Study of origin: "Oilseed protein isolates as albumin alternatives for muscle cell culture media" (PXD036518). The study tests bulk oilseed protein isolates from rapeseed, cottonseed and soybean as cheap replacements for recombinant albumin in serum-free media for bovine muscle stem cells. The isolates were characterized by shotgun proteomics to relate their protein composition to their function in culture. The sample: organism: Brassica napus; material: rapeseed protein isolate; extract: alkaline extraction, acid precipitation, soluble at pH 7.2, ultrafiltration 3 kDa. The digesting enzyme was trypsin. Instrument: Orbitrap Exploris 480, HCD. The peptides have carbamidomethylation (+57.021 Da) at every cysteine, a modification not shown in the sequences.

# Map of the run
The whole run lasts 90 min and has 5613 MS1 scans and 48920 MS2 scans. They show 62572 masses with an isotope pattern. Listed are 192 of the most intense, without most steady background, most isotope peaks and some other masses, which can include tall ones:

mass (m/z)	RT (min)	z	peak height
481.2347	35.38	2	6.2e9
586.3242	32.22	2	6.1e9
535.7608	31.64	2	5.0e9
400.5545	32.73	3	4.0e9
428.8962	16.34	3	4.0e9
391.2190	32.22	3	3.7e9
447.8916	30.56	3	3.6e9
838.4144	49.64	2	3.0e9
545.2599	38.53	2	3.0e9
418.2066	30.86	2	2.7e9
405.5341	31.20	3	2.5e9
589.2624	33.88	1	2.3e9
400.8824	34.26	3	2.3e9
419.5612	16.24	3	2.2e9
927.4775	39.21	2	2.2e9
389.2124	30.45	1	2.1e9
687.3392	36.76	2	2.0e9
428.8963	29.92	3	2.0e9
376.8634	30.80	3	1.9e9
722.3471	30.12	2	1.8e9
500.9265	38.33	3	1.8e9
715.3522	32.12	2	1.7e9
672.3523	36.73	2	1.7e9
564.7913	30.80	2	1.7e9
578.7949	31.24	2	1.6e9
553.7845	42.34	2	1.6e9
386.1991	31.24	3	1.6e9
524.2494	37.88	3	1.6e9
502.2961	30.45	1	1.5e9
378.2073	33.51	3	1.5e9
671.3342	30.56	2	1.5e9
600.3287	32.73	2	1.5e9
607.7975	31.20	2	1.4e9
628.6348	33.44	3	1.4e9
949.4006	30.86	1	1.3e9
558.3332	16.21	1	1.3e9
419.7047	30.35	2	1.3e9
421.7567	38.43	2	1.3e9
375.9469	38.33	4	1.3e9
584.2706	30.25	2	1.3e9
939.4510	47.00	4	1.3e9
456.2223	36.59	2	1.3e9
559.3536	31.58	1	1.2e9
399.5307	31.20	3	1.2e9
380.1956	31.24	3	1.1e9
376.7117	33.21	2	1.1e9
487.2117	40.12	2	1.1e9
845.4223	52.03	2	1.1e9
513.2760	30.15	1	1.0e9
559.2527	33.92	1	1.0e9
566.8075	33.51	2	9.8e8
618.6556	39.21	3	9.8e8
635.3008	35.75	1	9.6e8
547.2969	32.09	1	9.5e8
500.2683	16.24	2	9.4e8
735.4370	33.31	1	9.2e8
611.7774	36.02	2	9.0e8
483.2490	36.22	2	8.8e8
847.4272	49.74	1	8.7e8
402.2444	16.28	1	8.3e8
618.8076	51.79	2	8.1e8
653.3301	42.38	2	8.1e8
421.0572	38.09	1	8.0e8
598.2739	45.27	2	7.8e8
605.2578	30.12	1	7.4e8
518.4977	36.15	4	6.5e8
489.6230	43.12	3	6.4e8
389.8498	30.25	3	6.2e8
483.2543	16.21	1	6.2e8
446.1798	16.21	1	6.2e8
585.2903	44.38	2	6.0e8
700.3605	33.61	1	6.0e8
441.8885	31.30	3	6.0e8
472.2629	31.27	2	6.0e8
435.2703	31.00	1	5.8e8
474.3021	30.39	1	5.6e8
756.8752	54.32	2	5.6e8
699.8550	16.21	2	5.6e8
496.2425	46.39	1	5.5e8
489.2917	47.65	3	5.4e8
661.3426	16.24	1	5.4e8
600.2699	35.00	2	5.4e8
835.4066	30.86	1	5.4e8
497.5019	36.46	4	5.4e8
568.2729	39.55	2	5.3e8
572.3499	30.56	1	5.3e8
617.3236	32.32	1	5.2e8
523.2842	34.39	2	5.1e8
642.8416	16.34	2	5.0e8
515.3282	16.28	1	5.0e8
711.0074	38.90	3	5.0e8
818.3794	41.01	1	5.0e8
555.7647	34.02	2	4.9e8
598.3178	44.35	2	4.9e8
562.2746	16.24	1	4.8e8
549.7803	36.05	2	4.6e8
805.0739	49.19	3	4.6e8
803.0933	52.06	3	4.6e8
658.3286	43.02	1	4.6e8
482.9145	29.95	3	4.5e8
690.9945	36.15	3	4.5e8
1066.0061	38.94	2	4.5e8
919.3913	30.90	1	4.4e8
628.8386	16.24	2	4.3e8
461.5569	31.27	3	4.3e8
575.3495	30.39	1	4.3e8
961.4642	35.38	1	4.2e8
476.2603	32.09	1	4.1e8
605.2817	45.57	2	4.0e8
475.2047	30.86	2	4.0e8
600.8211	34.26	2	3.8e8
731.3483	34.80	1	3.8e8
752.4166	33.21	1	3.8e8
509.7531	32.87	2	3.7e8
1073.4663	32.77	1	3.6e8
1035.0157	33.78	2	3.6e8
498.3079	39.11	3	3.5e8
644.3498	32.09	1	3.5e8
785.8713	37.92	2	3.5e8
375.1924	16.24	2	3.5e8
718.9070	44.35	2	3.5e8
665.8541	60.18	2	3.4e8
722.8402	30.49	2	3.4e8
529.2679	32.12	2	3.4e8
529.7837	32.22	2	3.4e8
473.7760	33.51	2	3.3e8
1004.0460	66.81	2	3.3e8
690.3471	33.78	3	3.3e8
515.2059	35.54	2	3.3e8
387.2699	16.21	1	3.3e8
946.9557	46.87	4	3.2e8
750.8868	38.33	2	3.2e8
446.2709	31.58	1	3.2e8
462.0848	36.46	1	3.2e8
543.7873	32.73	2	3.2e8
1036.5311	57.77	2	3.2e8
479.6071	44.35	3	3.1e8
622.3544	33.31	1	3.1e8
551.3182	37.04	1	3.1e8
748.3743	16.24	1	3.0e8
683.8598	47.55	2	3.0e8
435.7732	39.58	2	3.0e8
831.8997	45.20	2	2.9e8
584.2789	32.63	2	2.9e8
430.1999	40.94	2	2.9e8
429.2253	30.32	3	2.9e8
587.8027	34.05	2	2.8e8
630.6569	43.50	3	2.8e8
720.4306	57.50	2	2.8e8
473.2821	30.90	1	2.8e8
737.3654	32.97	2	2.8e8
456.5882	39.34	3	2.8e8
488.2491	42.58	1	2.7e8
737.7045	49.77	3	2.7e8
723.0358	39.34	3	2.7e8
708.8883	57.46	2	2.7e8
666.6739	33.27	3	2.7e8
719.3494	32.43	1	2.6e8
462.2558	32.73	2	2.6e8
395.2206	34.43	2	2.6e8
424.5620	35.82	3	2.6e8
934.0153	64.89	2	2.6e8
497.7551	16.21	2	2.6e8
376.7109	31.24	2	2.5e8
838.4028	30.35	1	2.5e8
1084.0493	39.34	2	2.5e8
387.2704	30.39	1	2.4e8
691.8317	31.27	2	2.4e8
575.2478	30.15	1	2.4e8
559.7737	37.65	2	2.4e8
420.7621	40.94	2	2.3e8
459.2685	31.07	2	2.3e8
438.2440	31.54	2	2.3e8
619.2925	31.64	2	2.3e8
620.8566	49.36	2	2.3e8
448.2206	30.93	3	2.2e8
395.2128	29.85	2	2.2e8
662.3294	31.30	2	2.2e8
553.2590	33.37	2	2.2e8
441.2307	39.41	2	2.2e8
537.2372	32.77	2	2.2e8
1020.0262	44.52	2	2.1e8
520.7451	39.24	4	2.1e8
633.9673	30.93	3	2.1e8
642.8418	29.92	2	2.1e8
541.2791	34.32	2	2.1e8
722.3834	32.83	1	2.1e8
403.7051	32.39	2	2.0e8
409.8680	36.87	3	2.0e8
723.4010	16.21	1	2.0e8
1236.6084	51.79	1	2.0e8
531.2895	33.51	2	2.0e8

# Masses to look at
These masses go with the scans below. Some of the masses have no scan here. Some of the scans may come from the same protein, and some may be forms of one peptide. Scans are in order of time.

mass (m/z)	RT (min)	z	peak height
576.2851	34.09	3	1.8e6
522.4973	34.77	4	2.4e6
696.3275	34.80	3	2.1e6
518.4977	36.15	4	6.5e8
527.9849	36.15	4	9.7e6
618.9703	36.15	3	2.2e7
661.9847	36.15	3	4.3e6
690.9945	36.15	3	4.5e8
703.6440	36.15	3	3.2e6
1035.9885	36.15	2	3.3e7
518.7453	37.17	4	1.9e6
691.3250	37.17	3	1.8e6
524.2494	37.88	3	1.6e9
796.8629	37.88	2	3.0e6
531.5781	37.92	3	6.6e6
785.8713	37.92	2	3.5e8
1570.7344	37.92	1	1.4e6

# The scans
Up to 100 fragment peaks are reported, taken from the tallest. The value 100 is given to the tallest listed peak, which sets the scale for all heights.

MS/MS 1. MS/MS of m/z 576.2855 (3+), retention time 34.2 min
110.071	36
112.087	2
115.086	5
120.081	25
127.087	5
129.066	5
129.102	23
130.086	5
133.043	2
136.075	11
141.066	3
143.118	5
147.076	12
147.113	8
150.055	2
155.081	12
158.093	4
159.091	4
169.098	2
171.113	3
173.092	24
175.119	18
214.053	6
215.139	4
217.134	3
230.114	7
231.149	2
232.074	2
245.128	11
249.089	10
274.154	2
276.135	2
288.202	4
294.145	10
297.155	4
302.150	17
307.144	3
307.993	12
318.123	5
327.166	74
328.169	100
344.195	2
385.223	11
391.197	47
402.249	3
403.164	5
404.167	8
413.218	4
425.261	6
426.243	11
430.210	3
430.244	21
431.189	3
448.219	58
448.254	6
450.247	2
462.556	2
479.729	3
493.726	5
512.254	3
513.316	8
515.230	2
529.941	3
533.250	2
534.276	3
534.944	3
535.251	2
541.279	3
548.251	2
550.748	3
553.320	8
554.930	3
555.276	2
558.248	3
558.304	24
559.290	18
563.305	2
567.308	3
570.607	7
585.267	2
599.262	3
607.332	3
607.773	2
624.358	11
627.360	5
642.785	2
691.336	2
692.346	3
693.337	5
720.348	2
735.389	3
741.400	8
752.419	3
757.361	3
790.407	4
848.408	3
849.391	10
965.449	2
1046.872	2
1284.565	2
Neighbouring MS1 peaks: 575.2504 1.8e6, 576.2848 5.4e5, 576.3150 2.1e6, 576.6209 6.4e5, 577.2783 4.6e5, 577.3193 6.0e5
Best hit: RVEYWDHNNPQIR (confidence 99%)
Fragment matches:
110.071  Imm-H
112.087  Imm-R-NH3
120.081  b2-NH3^2+
136.075  Imm-Y
158.093  y1-NH3
159.091  Imm-W
175.119  y1
288.202  y2
385.223  b3
493.726  b7^2+
513.316  y4
550.748  b8^2+
570.607  prec-NH3^3+
599.262  b9-NH3^2+
607.773  b9^2+
627.360  y5
741.400  y6
849.391  b6

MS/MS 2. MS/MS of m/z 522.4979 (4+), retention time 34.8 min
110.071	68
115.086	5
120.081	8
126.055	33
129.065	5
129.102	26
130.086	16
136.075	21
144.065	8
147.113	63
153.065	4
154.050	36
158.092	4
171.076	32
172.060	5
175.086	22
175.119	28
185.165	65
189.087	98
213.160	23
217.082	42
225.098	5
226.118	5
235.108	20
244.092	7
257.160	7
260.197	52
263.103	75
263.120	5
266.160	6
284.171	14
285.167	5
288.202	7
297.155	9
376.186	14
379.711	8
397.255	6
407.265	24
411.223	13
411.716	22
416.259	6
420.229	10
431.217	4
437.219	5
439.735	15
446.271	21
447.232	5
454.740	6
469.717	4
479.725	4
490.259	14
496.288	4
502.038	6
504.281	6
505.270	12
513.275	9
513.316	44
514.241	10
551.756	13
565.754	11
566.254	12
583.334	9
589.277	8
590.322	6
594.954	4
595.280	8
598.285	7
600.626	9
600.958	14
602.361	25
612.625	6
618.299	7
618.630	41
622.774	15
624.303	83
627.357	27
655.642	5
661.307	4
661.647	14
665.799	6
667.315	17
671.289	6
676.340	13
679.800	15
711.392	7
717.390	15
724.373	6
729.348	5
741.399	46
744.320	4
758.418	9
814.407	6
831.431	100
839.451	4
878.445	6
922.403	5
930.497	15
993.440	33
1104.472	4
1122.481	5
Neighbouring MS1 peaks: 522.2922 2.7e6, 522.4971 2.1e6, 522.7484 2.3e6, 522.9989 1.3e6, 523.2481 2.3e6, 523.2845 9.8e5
Compared with scan 1, the neutral mass is about 360.13 Da heavier. The peaks in common include scan 1's y1, y2, y4, y5 and y6.
Best hit: SEAGRVEYW(+15.99)DHNNPQIR (confidence 70%)
Fragment matches:
110.071  Imm-H
136.075  Imm-Y
158.092  y1-NH3
175.119  y1
189.087  a2
217.082  b2
257.160  y4^2+
285.167  int(AGR)
288.202  y2
416.259  y3
431.217  y7-NH3^2+
439.735  y7^2+
496.288  y4-NH3
513.316  y4
589.277  y9-H2O^2+
598.285  y9^2+
600.626  y14^3+
600.958  y14^3+ M+1
624.303  y15^3+
627.357  y5
667.315  y16^3+
724.373  y6-NH3
729.348  b7
741.399  y6

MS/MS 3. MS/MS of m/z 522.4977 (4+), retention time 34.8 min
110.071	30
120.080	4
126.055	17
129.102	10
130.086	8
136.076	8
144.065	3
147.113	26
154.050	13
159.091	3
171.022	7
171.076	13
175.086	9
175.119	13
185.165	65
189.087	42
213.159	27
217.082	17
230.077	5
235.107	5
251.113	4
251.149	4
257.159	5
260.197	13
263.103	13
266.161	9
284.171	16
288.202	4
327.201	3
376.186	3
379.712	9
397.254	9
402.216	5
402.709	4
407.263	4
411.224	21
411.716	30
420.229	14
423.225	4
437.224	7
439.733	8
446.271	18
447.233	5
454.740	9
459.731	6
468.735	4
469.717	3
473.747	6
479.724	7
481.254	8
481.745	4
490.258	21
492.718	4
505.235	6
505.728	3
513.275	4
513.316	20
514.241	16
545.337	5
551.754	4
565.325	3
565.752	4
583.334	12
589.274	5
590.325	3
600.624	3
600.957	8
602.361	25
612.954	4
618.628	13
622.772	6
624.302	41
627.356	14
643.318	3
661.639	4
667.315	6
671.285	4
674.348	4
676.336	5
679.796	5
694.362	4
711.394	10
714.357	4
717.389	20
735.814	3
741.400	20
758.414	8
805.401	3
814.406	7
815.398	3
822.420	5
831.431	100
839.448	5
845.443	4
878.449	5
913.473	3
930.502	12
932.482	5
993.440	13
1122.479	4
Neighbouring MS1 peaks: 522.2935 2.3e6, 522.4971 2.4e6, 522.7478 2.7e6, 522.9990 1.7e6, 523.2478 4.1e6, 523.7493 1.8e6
Relative to scan 1, the neutral mass is about 360.13 Da heavier. Recurring here: scan 1's y1, y2, y4, y5 and y6.
Best hit: SEAGRVEYW(+15.99)DHNNPQIR (confidence 60%)
Fragment matches:
110.071  Imm-H
136.076  Imm-Y
159.091  Imm-W
175.119  y1
189.087  a2
217.082  b2
257.159  y4^2+
288.202  y2
439.733  y7^2+
513.316  y4
589.274  y9-H2O^2+
600.624  y14^3+
624.302  y15^3+
627.356  y5
667.315  y16^3+
741.400  y6

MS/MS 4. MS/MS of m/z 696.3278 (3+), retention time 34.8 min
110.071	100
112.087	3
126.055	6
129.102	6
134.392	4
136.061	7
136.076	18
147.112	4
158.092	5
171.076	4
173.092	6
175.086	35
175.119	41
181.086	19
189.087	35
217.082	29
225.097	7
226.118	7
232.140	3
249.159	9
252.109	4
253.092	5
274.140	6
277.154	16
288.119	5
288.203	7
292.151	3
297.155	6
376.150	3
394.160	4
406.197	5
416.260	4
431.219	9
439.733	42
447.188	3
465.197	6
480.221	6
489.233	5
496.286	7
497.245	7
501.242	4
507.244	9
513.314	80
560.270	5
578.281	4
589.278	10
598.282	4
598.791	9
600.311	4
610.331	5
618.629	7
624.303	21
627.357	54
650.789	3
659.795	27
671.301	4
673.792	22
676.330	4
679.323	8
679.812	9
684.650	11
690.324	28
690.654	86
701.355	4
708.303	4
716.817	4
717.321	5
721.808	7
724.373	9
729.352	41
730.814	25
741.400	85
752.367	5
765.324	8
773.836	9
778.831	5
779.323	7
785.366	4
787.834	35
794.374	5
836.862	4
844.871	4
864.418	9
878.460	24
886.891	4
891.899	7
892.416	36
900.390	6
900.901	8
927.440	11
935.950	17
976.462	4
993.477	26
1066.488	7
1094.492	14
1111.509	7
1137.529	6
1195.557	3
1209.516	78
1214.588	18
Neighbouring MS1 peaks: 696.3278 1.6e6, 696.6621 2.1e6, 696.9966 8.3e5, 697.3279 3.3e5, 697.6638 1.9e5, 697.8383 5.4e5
Relative to scan 1, the neutral mass is about 360.13 Da heavier. Recurring here: scan 1's y1, y2, y4, y5 and y6. Moved by the same mass, divided by the ion's charge: scan 1's b6 to 1209.516 (b10 here), b7^2+ to 673.792 (b11^2+ here), b8^2+ to 730.814 (b12^2+ here), b9^2+ to 787.834 (b13^2+ here).
Best hit: SEAGRVEYW(+15.99)DHNNPQIR (confidence 90%)
Fragment matches:
110.071  Imm-H
112.087  Imm-R-NH3
136.076  Imm-Y
158.092  y1-NH3
175.119  y1
189.087  a2
217.082  b2
225.097  int(DH-CO)
226.118  int(PQ)
252.109  int(HN)
253.092  int(DH)
288.119  b3
288.203  y2
416.260  y3
431.219  y7-NH3^2+
439.733  y7^2+
496.286  y4-NH3
497.245  y8^2+
501.242  b5
513.314  y4
589.278  y9-H2O^2+
598.282  y9^2+
600.311  b6
610.331  y5-NH3
624.303  y15^3+
627.357  y5
671.301  y10-NH3^2+
673.792  b11^2+
679.812  y10^2+
690.324  prec-H2O^3+
690.654  prec-NH3^3+
701.355  a7
721.808  b12-H2O^2+
724.373  y6-NH3
729.352  b7
730.814  b12^2+
741.400  y6
778.831  b13-H2O^2+
779.323  b13-NH3^2+
787.834  b13^2+
864.418  a8
878.460  y7
892.416  b8
900.390  b15^2+
927.440  y15-NH3^2+
935.950  y15^2+
976.462  y8-NH3
993.477  y8
1066.488  a9
1094.492  b9
1195.557  y9
1209.516  b10

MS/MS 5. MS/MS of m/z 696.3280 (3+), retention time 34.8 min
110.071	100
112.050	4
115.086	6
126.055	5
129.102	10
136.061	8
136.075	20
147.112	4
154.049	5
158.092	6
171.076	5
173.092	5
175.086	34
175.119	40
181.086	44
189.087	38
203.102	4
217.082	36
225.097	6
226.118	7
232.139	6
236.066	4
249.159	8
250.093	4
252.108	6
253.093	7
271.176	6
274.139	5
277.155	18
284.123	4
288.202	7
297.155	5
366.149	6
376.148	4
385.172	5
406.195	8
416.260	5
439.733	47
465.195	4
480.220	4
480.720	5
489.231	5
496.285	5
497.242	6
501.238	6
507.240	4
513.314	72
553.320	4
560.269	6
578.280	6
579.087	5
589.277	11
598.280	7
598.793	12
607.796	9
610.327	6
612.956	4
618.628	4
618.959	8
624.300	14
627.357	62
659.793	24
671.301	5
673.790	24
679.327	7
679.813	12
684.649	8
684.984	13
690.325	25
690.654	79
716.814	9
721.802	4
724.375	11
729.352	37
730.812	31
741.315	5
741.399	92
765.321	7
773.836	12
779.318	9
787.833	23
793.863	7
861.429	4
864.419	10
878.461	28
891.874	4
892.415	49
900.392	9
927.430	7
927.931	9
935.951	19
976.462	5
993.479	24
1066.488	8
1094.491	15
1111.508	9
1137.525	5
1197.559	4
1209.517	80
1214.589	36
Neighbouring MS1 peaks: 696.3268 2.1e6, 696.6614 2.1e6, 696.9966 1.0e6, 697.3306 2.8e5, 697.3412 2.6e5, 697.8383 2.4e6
The same precursor as scan 4 and at about the same time. The peaks in common include scan 4's y7, y7^2+, y8, y8^2+, y9^2+, y10^2+, y15^2+ and y15^3+.
Best hit: SEAGRVEYW(+15.99)DHNNPQIR (confidence 90%)
Fragment matches:
110.071  Imm-H
136.075  Imm-Y
158.092  y1-NH3
175.119  y1
189.087  a2
217.082  b2
225.097  int(DH-CO)
226.118  int(PQ)
252.108  int(HN)
253.093  int(DH)
271.176  y2-NH3
288.202  y2
366.149  int(HNN)
416.260  y3
439.733  y7^2+
496.285  y4-NH3
497.242  y8^2+
501.238  b5
513.314  y4
589.277  y9-H2O^2+
598.280  y9^2+
610.327  y5-NH3
624.300  y15^3+
627.357  y5
671.301  y10-NH3^2+
673.790  b11^2+
679.813  y10^2+
690.325  prec-H2O^3+
690.654  prec-NH3^3+
721.802  b12-H2O^2+
724.375  y6-NH3
729.352  b7
730.812  b12^2+
741.399  y6
779.318  b13-NH3^2+
787.833  b13^2+
793.863  y12^2+
861.429  y7-NH3
864.419  a8
878.461  y7
891.874  b15-NH3^2+
892.415  b8
900.392  b15^2+
927.430  y15-NH3^2+
927.931  y15-NH3^2+ M+1
935.951  y15^2+
976.462  y8-NH3
993.479  y8
1066.488  a9
1094.491  b9
1209.517  b10

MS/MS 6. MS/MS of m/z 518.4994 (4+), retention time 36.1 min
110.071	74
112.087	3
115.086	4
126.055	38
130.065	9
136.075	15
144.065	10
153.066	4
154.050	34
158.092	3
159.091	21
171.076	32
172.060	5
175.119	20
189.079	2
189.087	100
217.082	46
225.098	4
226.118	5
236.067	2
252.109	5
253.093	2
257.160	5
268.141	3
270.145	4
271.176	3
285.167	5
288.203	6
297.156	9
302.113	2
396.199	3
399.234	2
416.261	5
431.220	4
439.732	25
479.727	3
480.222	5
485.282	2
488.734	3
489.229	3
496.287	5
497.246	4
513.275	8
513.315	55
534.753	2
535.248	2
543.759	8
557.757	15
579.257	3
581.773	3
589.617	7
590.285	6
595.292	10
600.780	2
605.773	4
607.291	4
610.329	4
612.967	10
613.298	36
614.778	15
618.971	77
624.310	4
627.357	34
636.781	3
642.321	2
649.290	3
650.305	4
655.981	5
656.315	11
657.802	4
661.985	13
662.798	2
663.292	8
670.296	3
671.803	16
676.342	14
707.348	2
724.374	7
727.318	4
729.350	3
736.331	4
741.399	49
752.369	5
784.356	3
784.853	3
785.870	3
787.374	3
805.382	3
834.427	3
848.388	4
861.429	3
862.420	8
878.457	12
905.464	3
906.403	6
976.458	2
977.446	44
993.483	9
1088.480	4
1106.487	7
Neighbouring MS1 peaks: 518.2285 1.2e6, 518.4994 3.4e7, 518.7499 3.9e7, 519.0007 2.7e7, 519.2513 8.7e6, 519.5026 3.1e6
Against scan 4, this peptide measures about 15.99 Da lighter. Shared peaks include scan 4's y3, y4, y5, y6, y7, y7^2+, y8 and y8^2+. Shifted by that mass, divided by the ion's charge: that scan's y9^2+ to 590.285, y15^3+ to 618.971.
Best hit: SEAGRVEYWDHNNPQIR (confidence 99%)
Fragment matches:
110.071  Imm-H
112.087  Imm-R-NH3
136.075  Imm-Y
158.092  y1-NH3
159.091  Imm-W
175.119  y1
189.087  a2
217.082  b2
225.098  int(DH-CO)
226.118  int(PQ)
252.109  int(HN)
253.093  int(DH)
257.160  y4^2+
271.176  y2-NH3
285.167  int(AGR)
288.203  y2
302.113  int(WD)
399.234  y3-NH3
416.261  y3
431.220  y7-NH3^2+
439.732  y7^2+
488.734  y8-NH3^2+
496.287  y4-NH3
497.246  y8^2+
513.315  y4
581.773  y9-NH3^2+
590.285  y9^2+
595.292  y14^3+
610.329  y5-NH3
618.971  y15^3+
627.357  y5
661.985  y16^3+
724.374  y6-NH3
729.350  b7
736.331  y11^2+
741.399  y6
785.870  y12^2+
861.429  y7-NH3
878.457  y7
976.458  y8-NH3
993.483  y8

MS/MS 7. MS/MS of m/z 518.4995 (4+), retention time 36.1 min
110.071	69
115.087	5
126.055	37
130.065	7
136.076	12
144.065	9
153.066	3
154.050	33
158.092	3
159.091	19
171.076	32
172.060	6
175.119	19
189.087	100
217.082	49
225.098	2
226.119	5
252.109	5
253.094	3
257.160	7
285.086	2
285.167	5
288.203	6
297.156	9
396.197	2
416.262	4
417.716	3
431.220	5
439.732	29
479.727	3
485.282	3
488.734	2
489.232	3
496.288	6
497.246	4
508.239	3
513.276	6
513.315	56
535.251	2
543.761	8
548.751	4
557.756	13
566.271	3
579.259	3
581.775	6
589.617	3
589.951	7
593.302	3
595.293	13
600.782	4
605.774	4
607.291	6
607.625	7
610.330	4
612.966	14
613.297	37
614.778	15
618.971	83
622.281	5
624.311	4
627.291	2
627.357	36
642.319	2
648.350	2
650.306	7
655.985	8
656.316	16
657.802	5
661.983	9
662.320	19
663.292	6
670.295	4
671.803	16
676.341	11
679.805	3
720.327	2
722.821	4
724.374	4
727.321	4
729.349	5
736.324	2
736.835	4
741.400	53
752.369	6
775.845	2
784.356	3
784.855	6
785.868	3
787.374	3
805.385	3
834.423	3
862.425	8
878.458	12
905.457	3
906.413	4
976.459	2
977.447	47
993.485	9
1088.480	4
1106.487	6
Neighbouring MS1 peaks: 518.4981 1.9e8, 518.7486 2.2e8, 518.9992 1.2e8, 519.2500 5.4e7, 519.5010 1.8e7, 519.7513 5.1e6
The same precursor as scan 6 and at about the same time. Shared peaks include scan 6's y7, y7^2+, y8, y8^2+, y12^2+, y14^3+, y15^3+ and y16^3+.
Best hit: SEAGRVEYWDHNNPQIR (confidence 99%)
Fragment matches:
110.071  Imm-H
136.076  Imm-Y
158.092  y1-NH3
159.091  Imm-W
175.119  y1
189.087  a2
217.082  b2
225.098  int(DH-CO)
226.119  int(PQ)
252.109  int(HN)
253.094  int(DH)
257.160  y4^2+
285.167  int(AGR)
288.203  y2
416.262  y3
431.220  y7-NH3^2+
439.732  y7^2+
488.734  y8-NH3^2+
496.288  y4-NH3
497.246  y8^2+
513.315  y4
581.775  y9-NH3^2+
595.293  y14^3+
610.330  y5-NH3
618.971  y15^3+
627.357  y5
661.983  y16^3+
662.320  y16^3+ M+1
722.821  b12^2+
724.374  y6-NH3
729.349  b7
741.400  y6
785.868  y12^2+
878.458  y7
976.459  y8-NH3
993.485  y8

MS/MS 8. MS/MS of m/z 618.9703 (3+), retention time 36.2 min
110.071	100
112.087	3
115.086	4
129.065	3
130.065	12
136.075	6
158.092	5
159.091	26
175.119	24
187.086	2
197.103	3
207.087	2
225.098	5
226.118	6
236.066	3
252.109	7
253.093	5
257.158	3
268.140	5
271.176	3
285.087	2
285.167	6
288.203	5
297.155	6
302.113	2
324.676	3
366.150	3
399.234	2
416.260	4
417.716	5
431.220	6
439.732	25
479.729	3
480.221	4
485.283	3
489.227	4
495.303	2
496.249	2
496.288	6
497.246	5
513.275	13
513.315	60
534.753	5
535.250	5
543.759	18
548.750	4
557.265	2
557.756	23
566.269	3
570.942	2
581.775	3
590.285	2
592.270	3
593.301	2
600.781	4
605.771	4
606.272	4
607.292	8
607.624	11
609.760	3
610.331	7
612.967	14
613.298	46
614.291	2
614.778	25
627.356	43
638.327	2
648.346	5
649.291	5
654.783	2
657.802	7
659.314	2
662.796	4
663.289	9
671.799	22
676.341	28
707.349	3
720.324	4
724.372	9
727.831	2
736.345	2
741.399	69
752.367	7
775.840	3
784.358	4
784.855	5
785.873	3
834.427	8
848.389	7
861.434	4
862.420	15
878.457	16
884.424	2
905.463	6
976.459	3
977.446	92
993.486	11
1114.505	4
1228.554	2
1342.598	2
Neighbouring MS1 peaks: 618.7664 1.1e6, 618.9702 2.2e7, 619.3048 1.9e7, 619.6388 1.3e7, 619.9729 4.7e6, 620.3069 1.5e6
Against scan 1, the neutral mass is about 128.05 Da heavier. Shared peaks include scan 1's y1, y2, y4, y5 and y6. Moved by the same mass, divided by the ion's charge: that scan's b3 to 513.275 (b5 here), b6 to 977.446 (b8 here), b7^2+ to 557.756 (b9^2+ here), b8^2+ to 614.778 (b10^2+ here), b9^2+ to 671.799 (b11^2+ here).
Best hit: AGRVEYWDHNNPQIR (confidence 99%)
Fragment matches:
110.071  Imm-H
112.087  Imm-R-NH3
129.065  b2
136.075  Imm-Y
158.092  y1-NH3
159.091  Imm-W
175.119  y1
225.098  int(DH-CO)
226.118  int(PQ)
252.109  int(HN)
253.093  int(DH)
257.158  y4^2+
268.140  b3-NH3
271.176  y2-NH3
285.167  b3
288.203  y2
302.113  int(WD)
366.150  int(HNN)
399.234  y3-NH3
416.260  y3
431.220  y7-NH3^2+
439.732  y7^2+
480.221  b8-H2O^2+
485.283  a5
489.227  b8^2+
495.303  y4-H2O
496.249  b5-NH3
496.288  y4-NH3
497.246  y8^2+
513.275  b5
513.315  y4
548.750  b9-H2O^2+
557.756  b9^2+
581.775  y9-NH3^2+
590.285  y9^2+
605.771  b10-H2O^2+
606.272  b10-H2O^2+ M+1
610.331  y5-NH3
612.967  prec-H2O^3+
613.298  prec-NH3^3+
614.778  b10^2+
627.356  y5
648.346  a6
659.314  b6-NH3
662.796  b11-H2O^2+
663.289  b11-NH3^2+
671.799  b11^2+
676.341  b6
720.324  b12^2+
724.372  y6-NH3
727.831  y11-NH3^2+
736.345  y11^2+
741.399  y6
775.840  b13-NH3^2+
784.358  b13^2+
784.855  b13^2+ M+1
785.873  y12^2+
834.427  a7
861.434  y7-NH3
862.420  b7
878.457  y7
976.459  y8-NH3
977.446  b8
993.486  y8
1114.505  b9
1228.554  b10
1342.598  b11

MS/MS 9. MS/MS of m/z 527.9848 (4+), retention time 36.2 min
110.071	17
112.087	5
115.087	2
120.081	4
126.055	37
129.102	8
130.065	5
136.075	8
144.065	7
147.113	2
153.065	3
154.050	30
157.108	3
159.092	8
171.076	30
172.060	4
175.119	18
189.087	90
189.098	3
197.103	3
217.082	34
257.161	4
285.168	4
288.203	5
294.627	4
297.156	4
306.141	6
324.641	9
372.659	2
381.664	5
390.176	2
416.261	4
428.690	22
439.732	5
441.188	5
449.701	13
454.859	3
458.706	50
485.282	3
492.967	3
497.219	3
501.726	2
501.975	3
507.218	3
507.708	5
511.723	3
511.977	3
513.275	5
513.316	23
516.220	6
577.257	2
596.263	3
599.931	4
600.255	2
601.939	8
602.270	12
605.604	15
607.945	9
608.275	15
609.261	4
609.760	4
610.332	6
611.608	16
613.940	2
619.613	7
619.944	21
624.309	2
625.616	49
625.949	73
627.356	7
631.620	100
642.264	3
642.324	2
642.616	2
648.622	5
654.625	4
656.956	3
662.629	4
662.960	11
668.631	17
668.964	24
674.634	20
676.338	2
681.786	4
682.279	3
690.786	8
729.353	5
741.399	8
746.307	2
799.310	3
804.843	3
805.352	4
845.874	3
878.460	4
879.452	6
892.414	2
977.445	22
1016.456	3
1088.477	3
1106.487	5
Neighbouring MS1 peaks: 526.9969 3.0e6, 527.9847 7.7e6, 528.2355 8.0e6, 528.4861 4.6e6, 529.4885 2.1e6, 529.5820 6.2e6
Relative to scan 7, this peptide measures about 37.94 Da heavier. Recurring here: scan 7's y2, y3, y4, y4^2+, y5, y6, y7 and y7^2+. Shifted by that mass, divided by the ion's charge: that scan's y8^2+ to 516.220, y12^2+ to 804.843, y14^3+ to 607.945, y15^3+ to 631.620, y16^3+ to 674.634.
Best hit: SEAGRVEYWDHNNPQIR + a calcium ion in place of two protons (+37.947 Da) (site open) (confidence 90%)
Fragment matches:
110.071  Imm-H
112.087  Imm-R-NH3
136.075  Imm-Y
157.108  y1-H2O
159.092  Imm-W
175.119  y1
189.087  a2
217.082  b2
257.161  y4^2+
285.168  int(AGR)
288.203  y2
416.261  y3
439.732  y7^2+
507.218  y8-H2O^2+
507.708  y8-NH3^2+
513.316  y4
516.220  y8^2+
600.255  y9-H2O^2+
607.945  y14^3+
608.275  y14^3+ M+1
609.261  y9^2+
609.760  y9^2+ M+1
610.332  y5-NH3
627.356  y5
631.620  y15^3+
674.634  y16^3+
681.786  y10-H2O^2+
682.279  y10-NH3^2+
690.786  y10^2+
729.353  b7
741.399  y6
746.307  y11-H2O^2+
804.843  y12^2+
805.352  y12^2+ M+1
878.460  y7
892.414  b8

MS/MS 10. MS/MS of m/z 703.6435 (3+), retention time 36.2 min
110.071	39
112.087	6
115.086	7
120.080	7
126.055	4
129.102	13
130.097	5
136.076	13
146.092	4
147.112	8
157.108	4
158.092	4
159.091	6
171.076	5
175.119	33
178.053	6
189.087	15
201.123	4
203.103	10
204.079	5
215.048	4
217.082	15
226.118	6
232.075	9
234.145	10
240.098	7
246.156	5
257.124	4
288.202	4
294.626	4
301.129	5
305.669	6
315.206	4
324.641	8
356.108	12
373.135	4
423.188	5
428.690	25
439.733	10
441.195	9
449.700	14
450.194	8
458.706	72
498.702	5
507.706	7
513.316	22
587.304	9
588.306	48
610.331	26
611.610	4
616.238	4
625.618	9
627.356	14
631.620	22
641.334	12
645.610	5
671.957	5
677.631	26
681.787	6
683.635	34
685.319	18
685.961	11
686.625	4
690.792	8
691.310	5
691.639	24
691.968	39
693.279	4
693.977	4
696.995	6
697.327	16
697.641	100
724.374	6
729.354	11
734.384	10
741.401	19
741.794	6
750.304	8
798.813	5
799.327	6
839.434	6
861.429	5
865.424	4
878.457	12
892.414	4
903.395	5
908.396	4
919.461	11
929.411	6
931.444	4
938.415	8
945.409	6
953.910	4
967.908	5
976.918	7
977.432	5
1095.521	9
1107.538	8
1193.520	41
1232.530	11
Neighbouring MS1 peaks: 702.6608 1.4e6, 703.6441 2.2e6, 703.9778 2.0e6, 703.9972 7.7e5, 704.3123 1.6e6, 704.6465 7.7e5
Same neutral mass as scan 9, in a different charge state and at about the same time. The peaks in common include scan 9's y2, y4, y5, y6, y7, y7^2+, y10^2+ and y15^3+.
Best hit: SEAGRVEYWDHNNPQIR with a calcium ion in place of two protons (+37.947 Da) (unlocalised) (confidence 90%)
Fragment matches:
110.071  Imm-H
112.087  Imm-R-NH3
136.076  Imm-Y
157.108  y1-H2O
158.092  y1-NH3
159.091  Imm-W
175.119  y1
189.087  a2
217.082  b2
288.202  y2
305.669  y5-NH3^2+
439.733  y7^2+
507.706  y8-NH3^2+
513.316  y4
610.331  y5-NH3
616.238  b10^2+
627.356  y5
631.620  y15^3+
681.787  y10-H2O^2+
690.792  y10^2+
697.641  prec-H2O^3+
724.374  y6-NH3
729.354  b7
741.401  y6
741.794  b12^2+
798.813  b13^2+
861.429  y7-NH3
878.457  y7
892.414  b8
938.415  y15-NH3^2+
967.908  b16^2+

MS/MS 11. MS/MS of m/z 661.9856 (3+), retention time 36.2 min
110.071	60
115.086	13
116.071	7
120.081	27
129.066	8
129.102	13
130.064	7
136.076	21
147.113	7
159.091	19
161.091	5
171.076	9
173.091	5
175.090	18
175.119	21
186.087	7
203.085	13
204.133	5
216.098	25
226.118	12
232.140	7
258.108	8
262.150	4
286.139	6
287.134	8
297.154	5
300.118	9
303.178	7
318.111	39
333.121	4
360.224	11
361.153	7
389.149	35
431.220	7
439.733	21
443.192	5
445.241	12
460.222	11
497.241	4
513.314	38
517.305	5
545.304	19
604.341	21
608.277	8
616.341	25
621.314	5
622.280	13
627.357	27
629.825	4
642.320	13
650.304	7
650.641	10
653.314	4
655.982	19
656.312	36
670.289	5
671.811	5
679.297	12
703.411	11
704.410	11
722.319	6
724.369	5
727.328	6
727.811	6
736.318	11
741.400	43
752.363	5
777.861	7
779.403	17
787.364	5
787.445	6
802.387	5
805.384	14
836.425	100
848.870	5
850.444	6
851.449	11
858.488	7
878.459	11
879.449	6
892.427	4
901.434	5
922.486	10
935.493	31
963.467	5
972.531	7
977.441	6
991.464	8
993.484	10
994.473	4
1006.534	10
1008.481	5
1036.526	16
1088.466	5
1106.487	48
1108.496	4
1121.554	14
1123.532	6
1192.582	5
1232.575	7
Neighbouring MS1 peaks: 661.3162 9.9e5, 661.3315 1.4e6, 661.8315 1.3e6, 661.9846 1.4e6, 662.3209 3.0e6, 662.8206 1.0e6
Relative to scan 6, this peptide measures about 87.03 Da lighter. The two peak together, so the shorter may have broken off the longer in the ion source. Shared peaks include scan 6's y1, y4, y5, y6, y7, y7^2+, y8 and y8^2+. Shifted by that mass: that scan's b7 to 642.320 (b6 here).
Best hit: EAGRVEYWDHNNPQIR (confidence 99%)
Fragment matches:
110.071  Imm-H
136.076  Imm-Y
159.091  Imm-W
173.091  a2
175.119  y1
258.108  b3
431.220  y7-NH3^2+
439.733  y7^2+
497.241  y8^2+
513.314  y4
622.280  b10^2+
627.357  y5
642.320  b6
655.982  prec-H2O^3+
656.312  prec-NH3^3+
670.289  b11-H2O^2+
671.811  y10^2+
679.297  b11^2+
724.369  y6-NH3
727.811  b12-NH3^2+
736.318  b12^2+
741.400  y6
787.364  b7-H2O
805.384  b7
848.870  b14^2+
878.459  y7
892.427  y14^2+
963.467  a8
991.464  b8
993.484  y8
1106.487  b9

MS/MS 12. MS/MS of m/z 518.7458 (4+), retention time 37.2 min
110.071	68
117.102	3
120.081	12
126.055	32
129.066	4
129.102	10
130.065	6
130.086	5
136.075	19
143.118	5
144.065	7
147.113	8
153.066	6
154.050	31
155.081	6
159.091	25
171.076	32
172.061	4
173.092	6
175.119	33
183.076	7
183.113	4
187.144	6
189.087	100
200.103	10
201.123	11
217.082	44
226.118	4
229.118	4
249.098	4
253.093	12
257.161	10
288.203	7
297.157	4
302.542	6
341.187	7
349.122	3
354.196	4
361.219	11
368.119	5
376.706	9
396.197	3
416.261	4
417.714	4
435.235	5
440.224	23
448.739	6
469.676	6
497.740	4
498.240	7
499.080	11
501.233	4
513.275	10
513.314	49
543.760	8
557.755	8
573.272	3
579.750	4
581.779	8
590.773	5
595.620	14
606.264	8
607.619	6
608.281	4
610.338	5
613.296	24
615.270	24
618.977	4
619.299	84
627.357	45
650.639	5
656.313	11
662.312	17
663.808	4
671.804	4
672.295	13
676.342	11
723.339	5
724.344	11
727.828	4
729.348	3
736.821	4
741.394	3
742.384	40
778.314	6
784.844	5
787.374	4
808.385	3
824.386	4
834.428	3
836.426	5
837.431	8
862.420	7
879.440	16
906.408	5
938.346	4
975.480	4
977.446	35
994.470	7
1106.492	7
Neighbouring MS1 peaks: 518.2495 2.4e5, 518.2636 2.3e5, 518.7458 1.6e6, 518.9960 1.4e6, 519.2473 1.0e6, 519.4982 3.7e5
Against scan 7, this peptide measures about 0.99 Da heavier. Recurring here: that scan's b2, b7, y1, y2, y3, y4, y4^2+ and y5. Moved by the same mass, divided by the ion's charge: scan 7's y6 to 742.384, y7 to 879.440, y7^2+ to 440.224, y8 to 994.470, y8^2+ to 497.740.
Best hit: SEAGRVEYWDHN(+0.98)NPQIR (confidence 95%)
Fragment matches:
110.071  Imm-H
129.066  int(AG)
136.075  Imm-Y
159.091  Imm-W
175.119  y1
189.087  a2
201.123  int(VE-CO)
217.082  b2
226.118  int(PQ)
229.118  int(VE)
253.093  int(DH)
257.161  y4^2+
288.203  y2
368.119  int(DHN(+0.98))
416.261  y3
440.224  y7^2+
497.740  y8^2+
513.314  y4
590.773  y9^2+
595.620  y14^3+
619.299  y15^3+
627.357  y5
662.312  y16^3+
727.828  y11-H2O^2+
729.348  b7
742.384  y6
862.420  y7-NH3
879.440  y7
977.446  y8-NH3
994.470  y8

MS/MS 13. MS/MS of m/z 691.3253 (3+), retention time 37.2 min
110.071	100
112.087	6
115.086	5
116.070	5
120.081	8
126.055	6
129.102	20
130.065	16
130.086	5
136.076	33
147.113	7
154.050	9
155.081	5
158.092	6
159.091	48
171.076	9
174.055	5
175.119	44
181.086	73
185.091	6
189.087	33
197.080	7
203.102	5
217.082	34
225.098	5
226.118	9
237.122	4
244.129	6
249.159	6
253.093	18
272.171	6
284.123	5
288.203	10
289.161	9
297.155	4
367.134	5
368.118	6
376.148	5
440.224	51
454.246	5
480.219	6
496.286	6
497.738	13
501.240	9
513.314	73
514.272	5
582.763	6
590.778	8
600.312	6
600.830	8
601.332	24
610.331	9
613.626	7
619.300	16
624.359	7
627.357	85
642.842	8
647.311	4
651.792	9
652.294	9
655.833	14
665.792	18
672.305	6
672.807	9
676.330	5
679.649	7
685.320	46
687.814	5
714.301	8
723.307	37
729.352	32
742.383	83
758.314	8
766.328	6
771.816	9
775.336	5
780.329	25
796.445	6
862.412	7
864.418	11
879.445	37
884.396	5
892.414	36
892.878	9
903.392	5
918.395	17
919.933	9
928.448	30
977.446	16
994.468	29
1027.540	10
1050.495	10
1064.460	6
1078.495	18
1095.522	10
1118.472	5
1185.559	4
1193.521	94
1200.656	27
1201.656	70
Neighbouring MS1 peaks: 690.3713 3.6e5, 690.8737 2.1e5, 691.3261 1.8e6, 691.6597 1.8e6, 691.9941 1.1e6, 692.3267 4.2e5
Same neutral mass as scan 12, in a different charge state and at about the same time. The peaks in common include scan 12's y5, y6, y7, y7^2+, y8, y8^2+, y9^2+ and y15^3+.
Best hit: SEAGRVEYWDHN(+0.98)NPQIR (confidence 99%)
Fragment matches:
110.071  Imm-H
112.087  Imm-R-NH3
136.076  Imm-Y
158.092  y1-NH3
159.091  Imm-W
175.119  y1
189.087  a2
217.082  b2
225.098  int(DH-CO)
226.118  int(PQ)
253.093  int(DH)
288.203  y2
367.134  int(HN(+0.98)N)
368.118  int(DHN(+0.98))
440.224  y7^2+
496.286  y4-NH3
497.738  y8^2+
501.240  b5
513.314  y4
590.778  y9^2+
600.312  b6
610.331  y5-NH3
619.300  y15^3+
627.357  y5
665.792  b11^2+
672.305  y10^2+
672.807  y10^2+ M+1
685.320  prec-H2O^3+
714.301  b12-H2O^2+
723.307  b12^2+
729.352  b7
742.383  y6
771.816  b13-NH3^2+
780.329  b13^2+
862.412  y7-NH3
864.418  y13^2+
879.445  y7
892.414  b8
892.878  b15^2+
919.933  y15-NH3^2+
928.448  y15^2+
977.446  y8-NH3
994.468  y8
1050.495  a9
1078.495  b9
1193.521  b10

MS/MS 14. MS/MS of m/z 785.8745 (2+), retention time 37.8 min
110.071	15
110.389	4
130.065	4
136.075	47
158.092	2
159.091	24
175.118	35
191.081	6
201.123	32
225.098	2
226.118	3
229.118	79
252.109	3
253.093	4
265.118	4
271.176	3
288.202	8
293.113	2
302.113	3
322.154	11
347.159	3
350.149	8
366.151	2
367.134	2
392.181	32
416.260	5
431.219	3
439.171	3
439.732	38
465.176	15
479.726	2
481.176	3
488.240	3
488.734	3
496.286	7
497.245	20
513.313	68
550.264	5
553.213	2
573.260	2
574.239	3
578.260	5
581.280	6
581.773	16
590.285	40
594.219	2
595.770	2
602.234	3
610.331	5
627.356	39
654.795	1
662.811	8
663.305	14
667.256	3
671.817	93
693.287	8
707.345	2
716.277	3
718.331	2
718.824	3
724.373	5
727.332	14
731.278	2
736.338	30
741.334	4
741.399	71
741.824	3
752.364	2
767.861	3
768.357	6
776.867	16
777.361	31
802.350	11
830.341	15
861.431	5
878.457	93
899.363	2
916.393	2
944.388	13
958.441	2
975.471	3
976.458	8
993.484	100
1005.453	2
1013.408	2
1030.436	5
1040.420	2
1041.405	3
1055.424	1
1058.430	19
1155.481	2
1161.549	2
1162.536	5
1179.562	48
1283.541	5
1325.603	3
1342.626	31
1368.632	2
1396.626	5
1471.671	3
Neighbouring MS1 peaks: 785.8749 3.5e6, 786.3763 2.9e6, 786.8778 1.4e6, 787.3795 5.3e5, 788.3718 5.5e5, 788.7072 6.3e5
Against scan 1, this peptide measures about 156.10 Da lighter. The peaks in common include that scan's y1, y2, y4, y5 and y6. Shifted by that mass: scan 1's b3 to 229.118 (b2 here), b6 to 693.287 (b5 here).
Best hit: VEYWDHNNPQIR (confidence 99%)
Fragment matches:
110.071  Imm-H
136.075  Imm-Y
158.092  y1-NH3
159.091  Imm-W
175.118  y1
201.123  a2
225.098  int(DH-CO)
226.118  int(PQ)
229.118  b2
252.109  int(HN)
253.093  int(DH)
265.118  int(EY-CO)
271.176  y2-NH3
288.202  y2
293.113  int(EY)
302.113  int(WD)
322.154  int(YW-CO)
350.149  int(YW)
366.151  int(HNN)
367.134  int(DHN)
392.181  b3
416.260  y3
431.219  y7-NH3^2+
439.171  int(WDH)
439.732  y7^2+
465.176  int(YWD)
481.176  int(DHNN)
488.240  y8-H2O^2+
488.734  y8-NH3^2+
496.286  y4-NH3
497.245  y8^2+
513.313  y4
550.264  a4
553.213  int(WDHN)
578.260  b4
581.280  y9-H2O^2+
581.773  y9-NH3^2+
590.285  y9^2+
594.219  int(EYWD)
602.234  int(YWDH)
610.331  y5-NH3
627.356  y5
662.811  y10-H2O^2+
663.305  y10-NH3^2+
671.817  y10^2+
693.287  b5
724.373  y6-NH3
727.332  y11-H2O^2+
736.338  y11^2+
741.399  y6
776.867  prec-H2O^2+
777.361  prec-NH3^2+
802.350  a6
830.341  b6
861.431  y7-NH3
878.457  y7
916.393  a7
944.388  b7
975.471  y8-H2O
976.458  y8-NH3
993.484  y8
1030.436  a8
1040.420  b8-H2O
1041.405  b8-NH3
1058.430  b8
1155.481  b9
1161.549  y9-H2O
1162.536  y9-NH3
1179.562  y9
1283.541  b10
1325.603  y10-NH3
1342.626  y10
1368.632  a11
1396.626  b11
1471.671  y11

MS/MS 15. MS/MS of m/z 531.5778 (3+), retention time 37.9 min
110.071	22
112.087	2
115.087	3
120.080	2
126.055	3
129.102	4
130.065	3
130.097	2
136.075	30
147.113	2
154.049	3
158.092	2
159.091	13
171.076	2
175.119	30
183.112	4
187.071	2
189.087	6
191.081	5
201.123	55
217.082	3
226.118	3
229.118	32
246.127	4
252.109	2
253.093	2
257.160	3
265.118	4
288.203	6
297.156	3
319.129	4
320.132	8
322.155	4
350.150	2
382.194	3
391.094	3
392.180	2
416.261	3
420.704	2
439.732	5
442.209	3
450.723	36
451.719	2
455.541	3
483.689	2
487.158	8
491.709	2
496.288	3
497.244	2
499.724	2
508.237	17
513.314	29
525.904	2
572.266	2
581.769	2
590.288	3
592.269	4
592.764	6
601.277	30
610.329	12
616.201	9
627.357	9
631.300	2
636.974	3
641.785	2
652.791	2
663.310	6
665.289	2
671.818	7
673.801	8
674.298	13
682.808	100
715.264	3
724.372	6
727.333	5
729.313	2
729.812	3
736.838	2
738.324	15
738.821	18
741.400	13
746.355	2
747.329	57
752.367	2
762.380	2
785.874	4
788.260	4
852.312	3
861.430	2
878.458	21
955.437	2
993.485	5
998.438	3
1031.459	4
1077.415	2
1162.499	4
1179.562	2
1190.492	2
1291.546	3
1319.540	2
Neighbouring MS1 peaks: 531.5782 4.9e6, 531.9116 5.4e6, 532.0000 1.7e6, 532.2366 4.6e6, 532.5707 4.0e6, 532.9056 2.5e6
Relative to scan 14, the neutral mass is about 21.98 Da heavier. Shared peaks include scan 14's y6, y7, y7^2+, y8, y8^2+, y9, y9^2+ and y10^2+. Moved by the same mass, divided by the ion's charge: that scan's b5 to 715.264, y11^2+ to 747.329.
Best hit: VEYWDHNNPQIR + a sodium ion in place of a proton (+21.982 Da) (site open) (confidence 90%)
Fragment matches:
110.071  Imm-H
112.087  Imm-R-NH3
136.075  Imm-Y
158.092  y1-NH3
159.091  Imm-W
175.119  y1
226.118  int(PQ)
252.109  int(HN)
253.093  int(DH)
257.160  y4^2+
288.203  y2
322.155  int(YW-CO)
350.150  int(YW)
416.261  y3
439.732  y7^2+
483.689  b7^2+
496.288  y4-NH3
497.244  y8^2+
513.314  y4
525.904  prec-NH3^3+
581.769  y9-NH3^2+
590.288  y9^2+
610.329  y5-NH3
616.201  int(E(+21.98)YWD)
627.357  y5
663.310  y10-NH3^2+
671.818  y10^2+
715.264  b5
724.372  y6-NH3
738.324  y11-H2O^2+
738.821  y11-NH3^2+
741.400  y6
747.329  y11^2+
861.430  y7-NH3
878.458  y7
993.485  y8
1179.562  y9

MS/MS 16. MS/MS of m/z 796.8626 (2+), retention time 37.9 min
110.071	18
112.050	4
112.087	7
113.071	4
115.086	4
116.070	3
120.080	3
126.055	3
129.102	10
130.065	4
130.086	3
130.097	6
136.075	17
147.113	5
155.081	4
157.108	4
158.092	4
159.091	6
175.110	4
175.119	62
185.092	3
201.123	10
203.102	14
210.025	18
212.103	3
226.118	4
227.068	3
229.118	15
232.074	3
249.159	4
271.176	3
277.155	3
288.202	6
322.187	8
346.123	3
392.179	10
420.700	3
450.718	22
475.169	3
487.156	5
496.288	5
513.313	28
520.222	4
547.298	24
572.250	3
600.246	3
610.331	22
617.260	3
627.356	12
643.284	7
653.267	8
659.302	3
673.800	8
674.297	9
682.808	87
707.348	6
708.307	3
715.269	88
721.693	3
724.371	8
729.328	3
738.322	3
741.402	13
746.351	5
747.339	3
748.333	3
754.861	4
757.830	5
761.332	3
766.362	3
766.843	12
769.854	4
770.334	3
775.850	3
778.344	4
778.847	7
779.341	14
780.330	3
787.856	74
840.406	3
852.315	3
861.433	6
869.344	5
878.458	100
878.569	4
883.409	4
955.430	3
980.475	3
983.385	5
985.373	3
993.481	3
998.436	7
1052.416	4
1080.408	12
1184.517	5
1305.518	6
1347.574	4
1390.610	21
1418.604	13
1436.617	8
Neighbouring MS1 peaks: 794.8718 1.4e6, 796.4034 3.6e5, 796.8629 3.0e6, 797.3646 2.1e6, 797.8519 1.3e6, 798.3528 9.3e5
Best hit: no confident match

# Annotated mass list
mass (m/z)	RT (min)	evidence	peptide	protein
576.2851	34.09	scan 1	RVEYWDHNNPQIR	CRU1
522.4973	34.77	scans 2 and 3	SEAGRVEYW(+15.99)DHNNPQIR (uncertain)	CRU1, if the peptide is right
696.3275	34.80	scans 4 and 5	SEAGRVEYW(+15.99)DHNNPQIR	CRU1
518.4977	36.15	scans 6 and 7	SEAGRVEYWDHNNPQIR	CRU1
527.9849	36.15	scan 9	SEAGRVEYWDHNNPQIR + a calcium ion in place of two protons (+37.947 Da) (site open)	CRU1
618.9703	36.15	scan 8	AGRVEYWDHNNPQIR	CRU1
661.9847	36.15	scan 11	EAGRVEYWDHNNPQIR	CRU1
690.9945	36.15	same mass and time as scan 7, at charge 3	SEAGRVEYWDHNNPQIR	CRU1
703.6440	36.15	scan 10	SEAGRVEYWDHNNPQIR plus a calcium ion in place of two protons (+37.947 Da), site not determined	CRU1
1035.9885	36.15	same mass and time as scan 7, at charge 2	SEAGRVEYWDHNNPQIR	CRU1
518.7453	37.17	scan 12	SEAGRVEYWDHN(+0.98)NPQIR	CRU1
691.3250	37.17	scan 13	SEAGRVEYWDHN(+0.98)NPQIR	CRU1
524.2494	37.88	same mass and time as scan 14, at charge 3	VEYWDHNNPQIR	CRU1
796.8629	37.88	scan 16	unknown	-
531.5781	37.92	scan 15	VEYWDHNNPQIR plus a sodium ion in place of a proton (+21.982 Da), site not determined	CRU1
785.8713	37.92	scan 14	VEYWDHNNPQIR	CRU1
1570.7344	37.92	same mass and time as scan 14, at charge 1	VEYWDHNNPQIR	CRU1

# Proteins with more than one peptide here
- Scans 1, 4, 5, 6, 7, 8, 9, 10, 11, 12, 13, 14 and 15: 5 peptides of Cruciferin CRU1 (CRU1, P33525). These scans cover residues 53-69 of its 509 residues. Scans 2 and 3 may belong here too.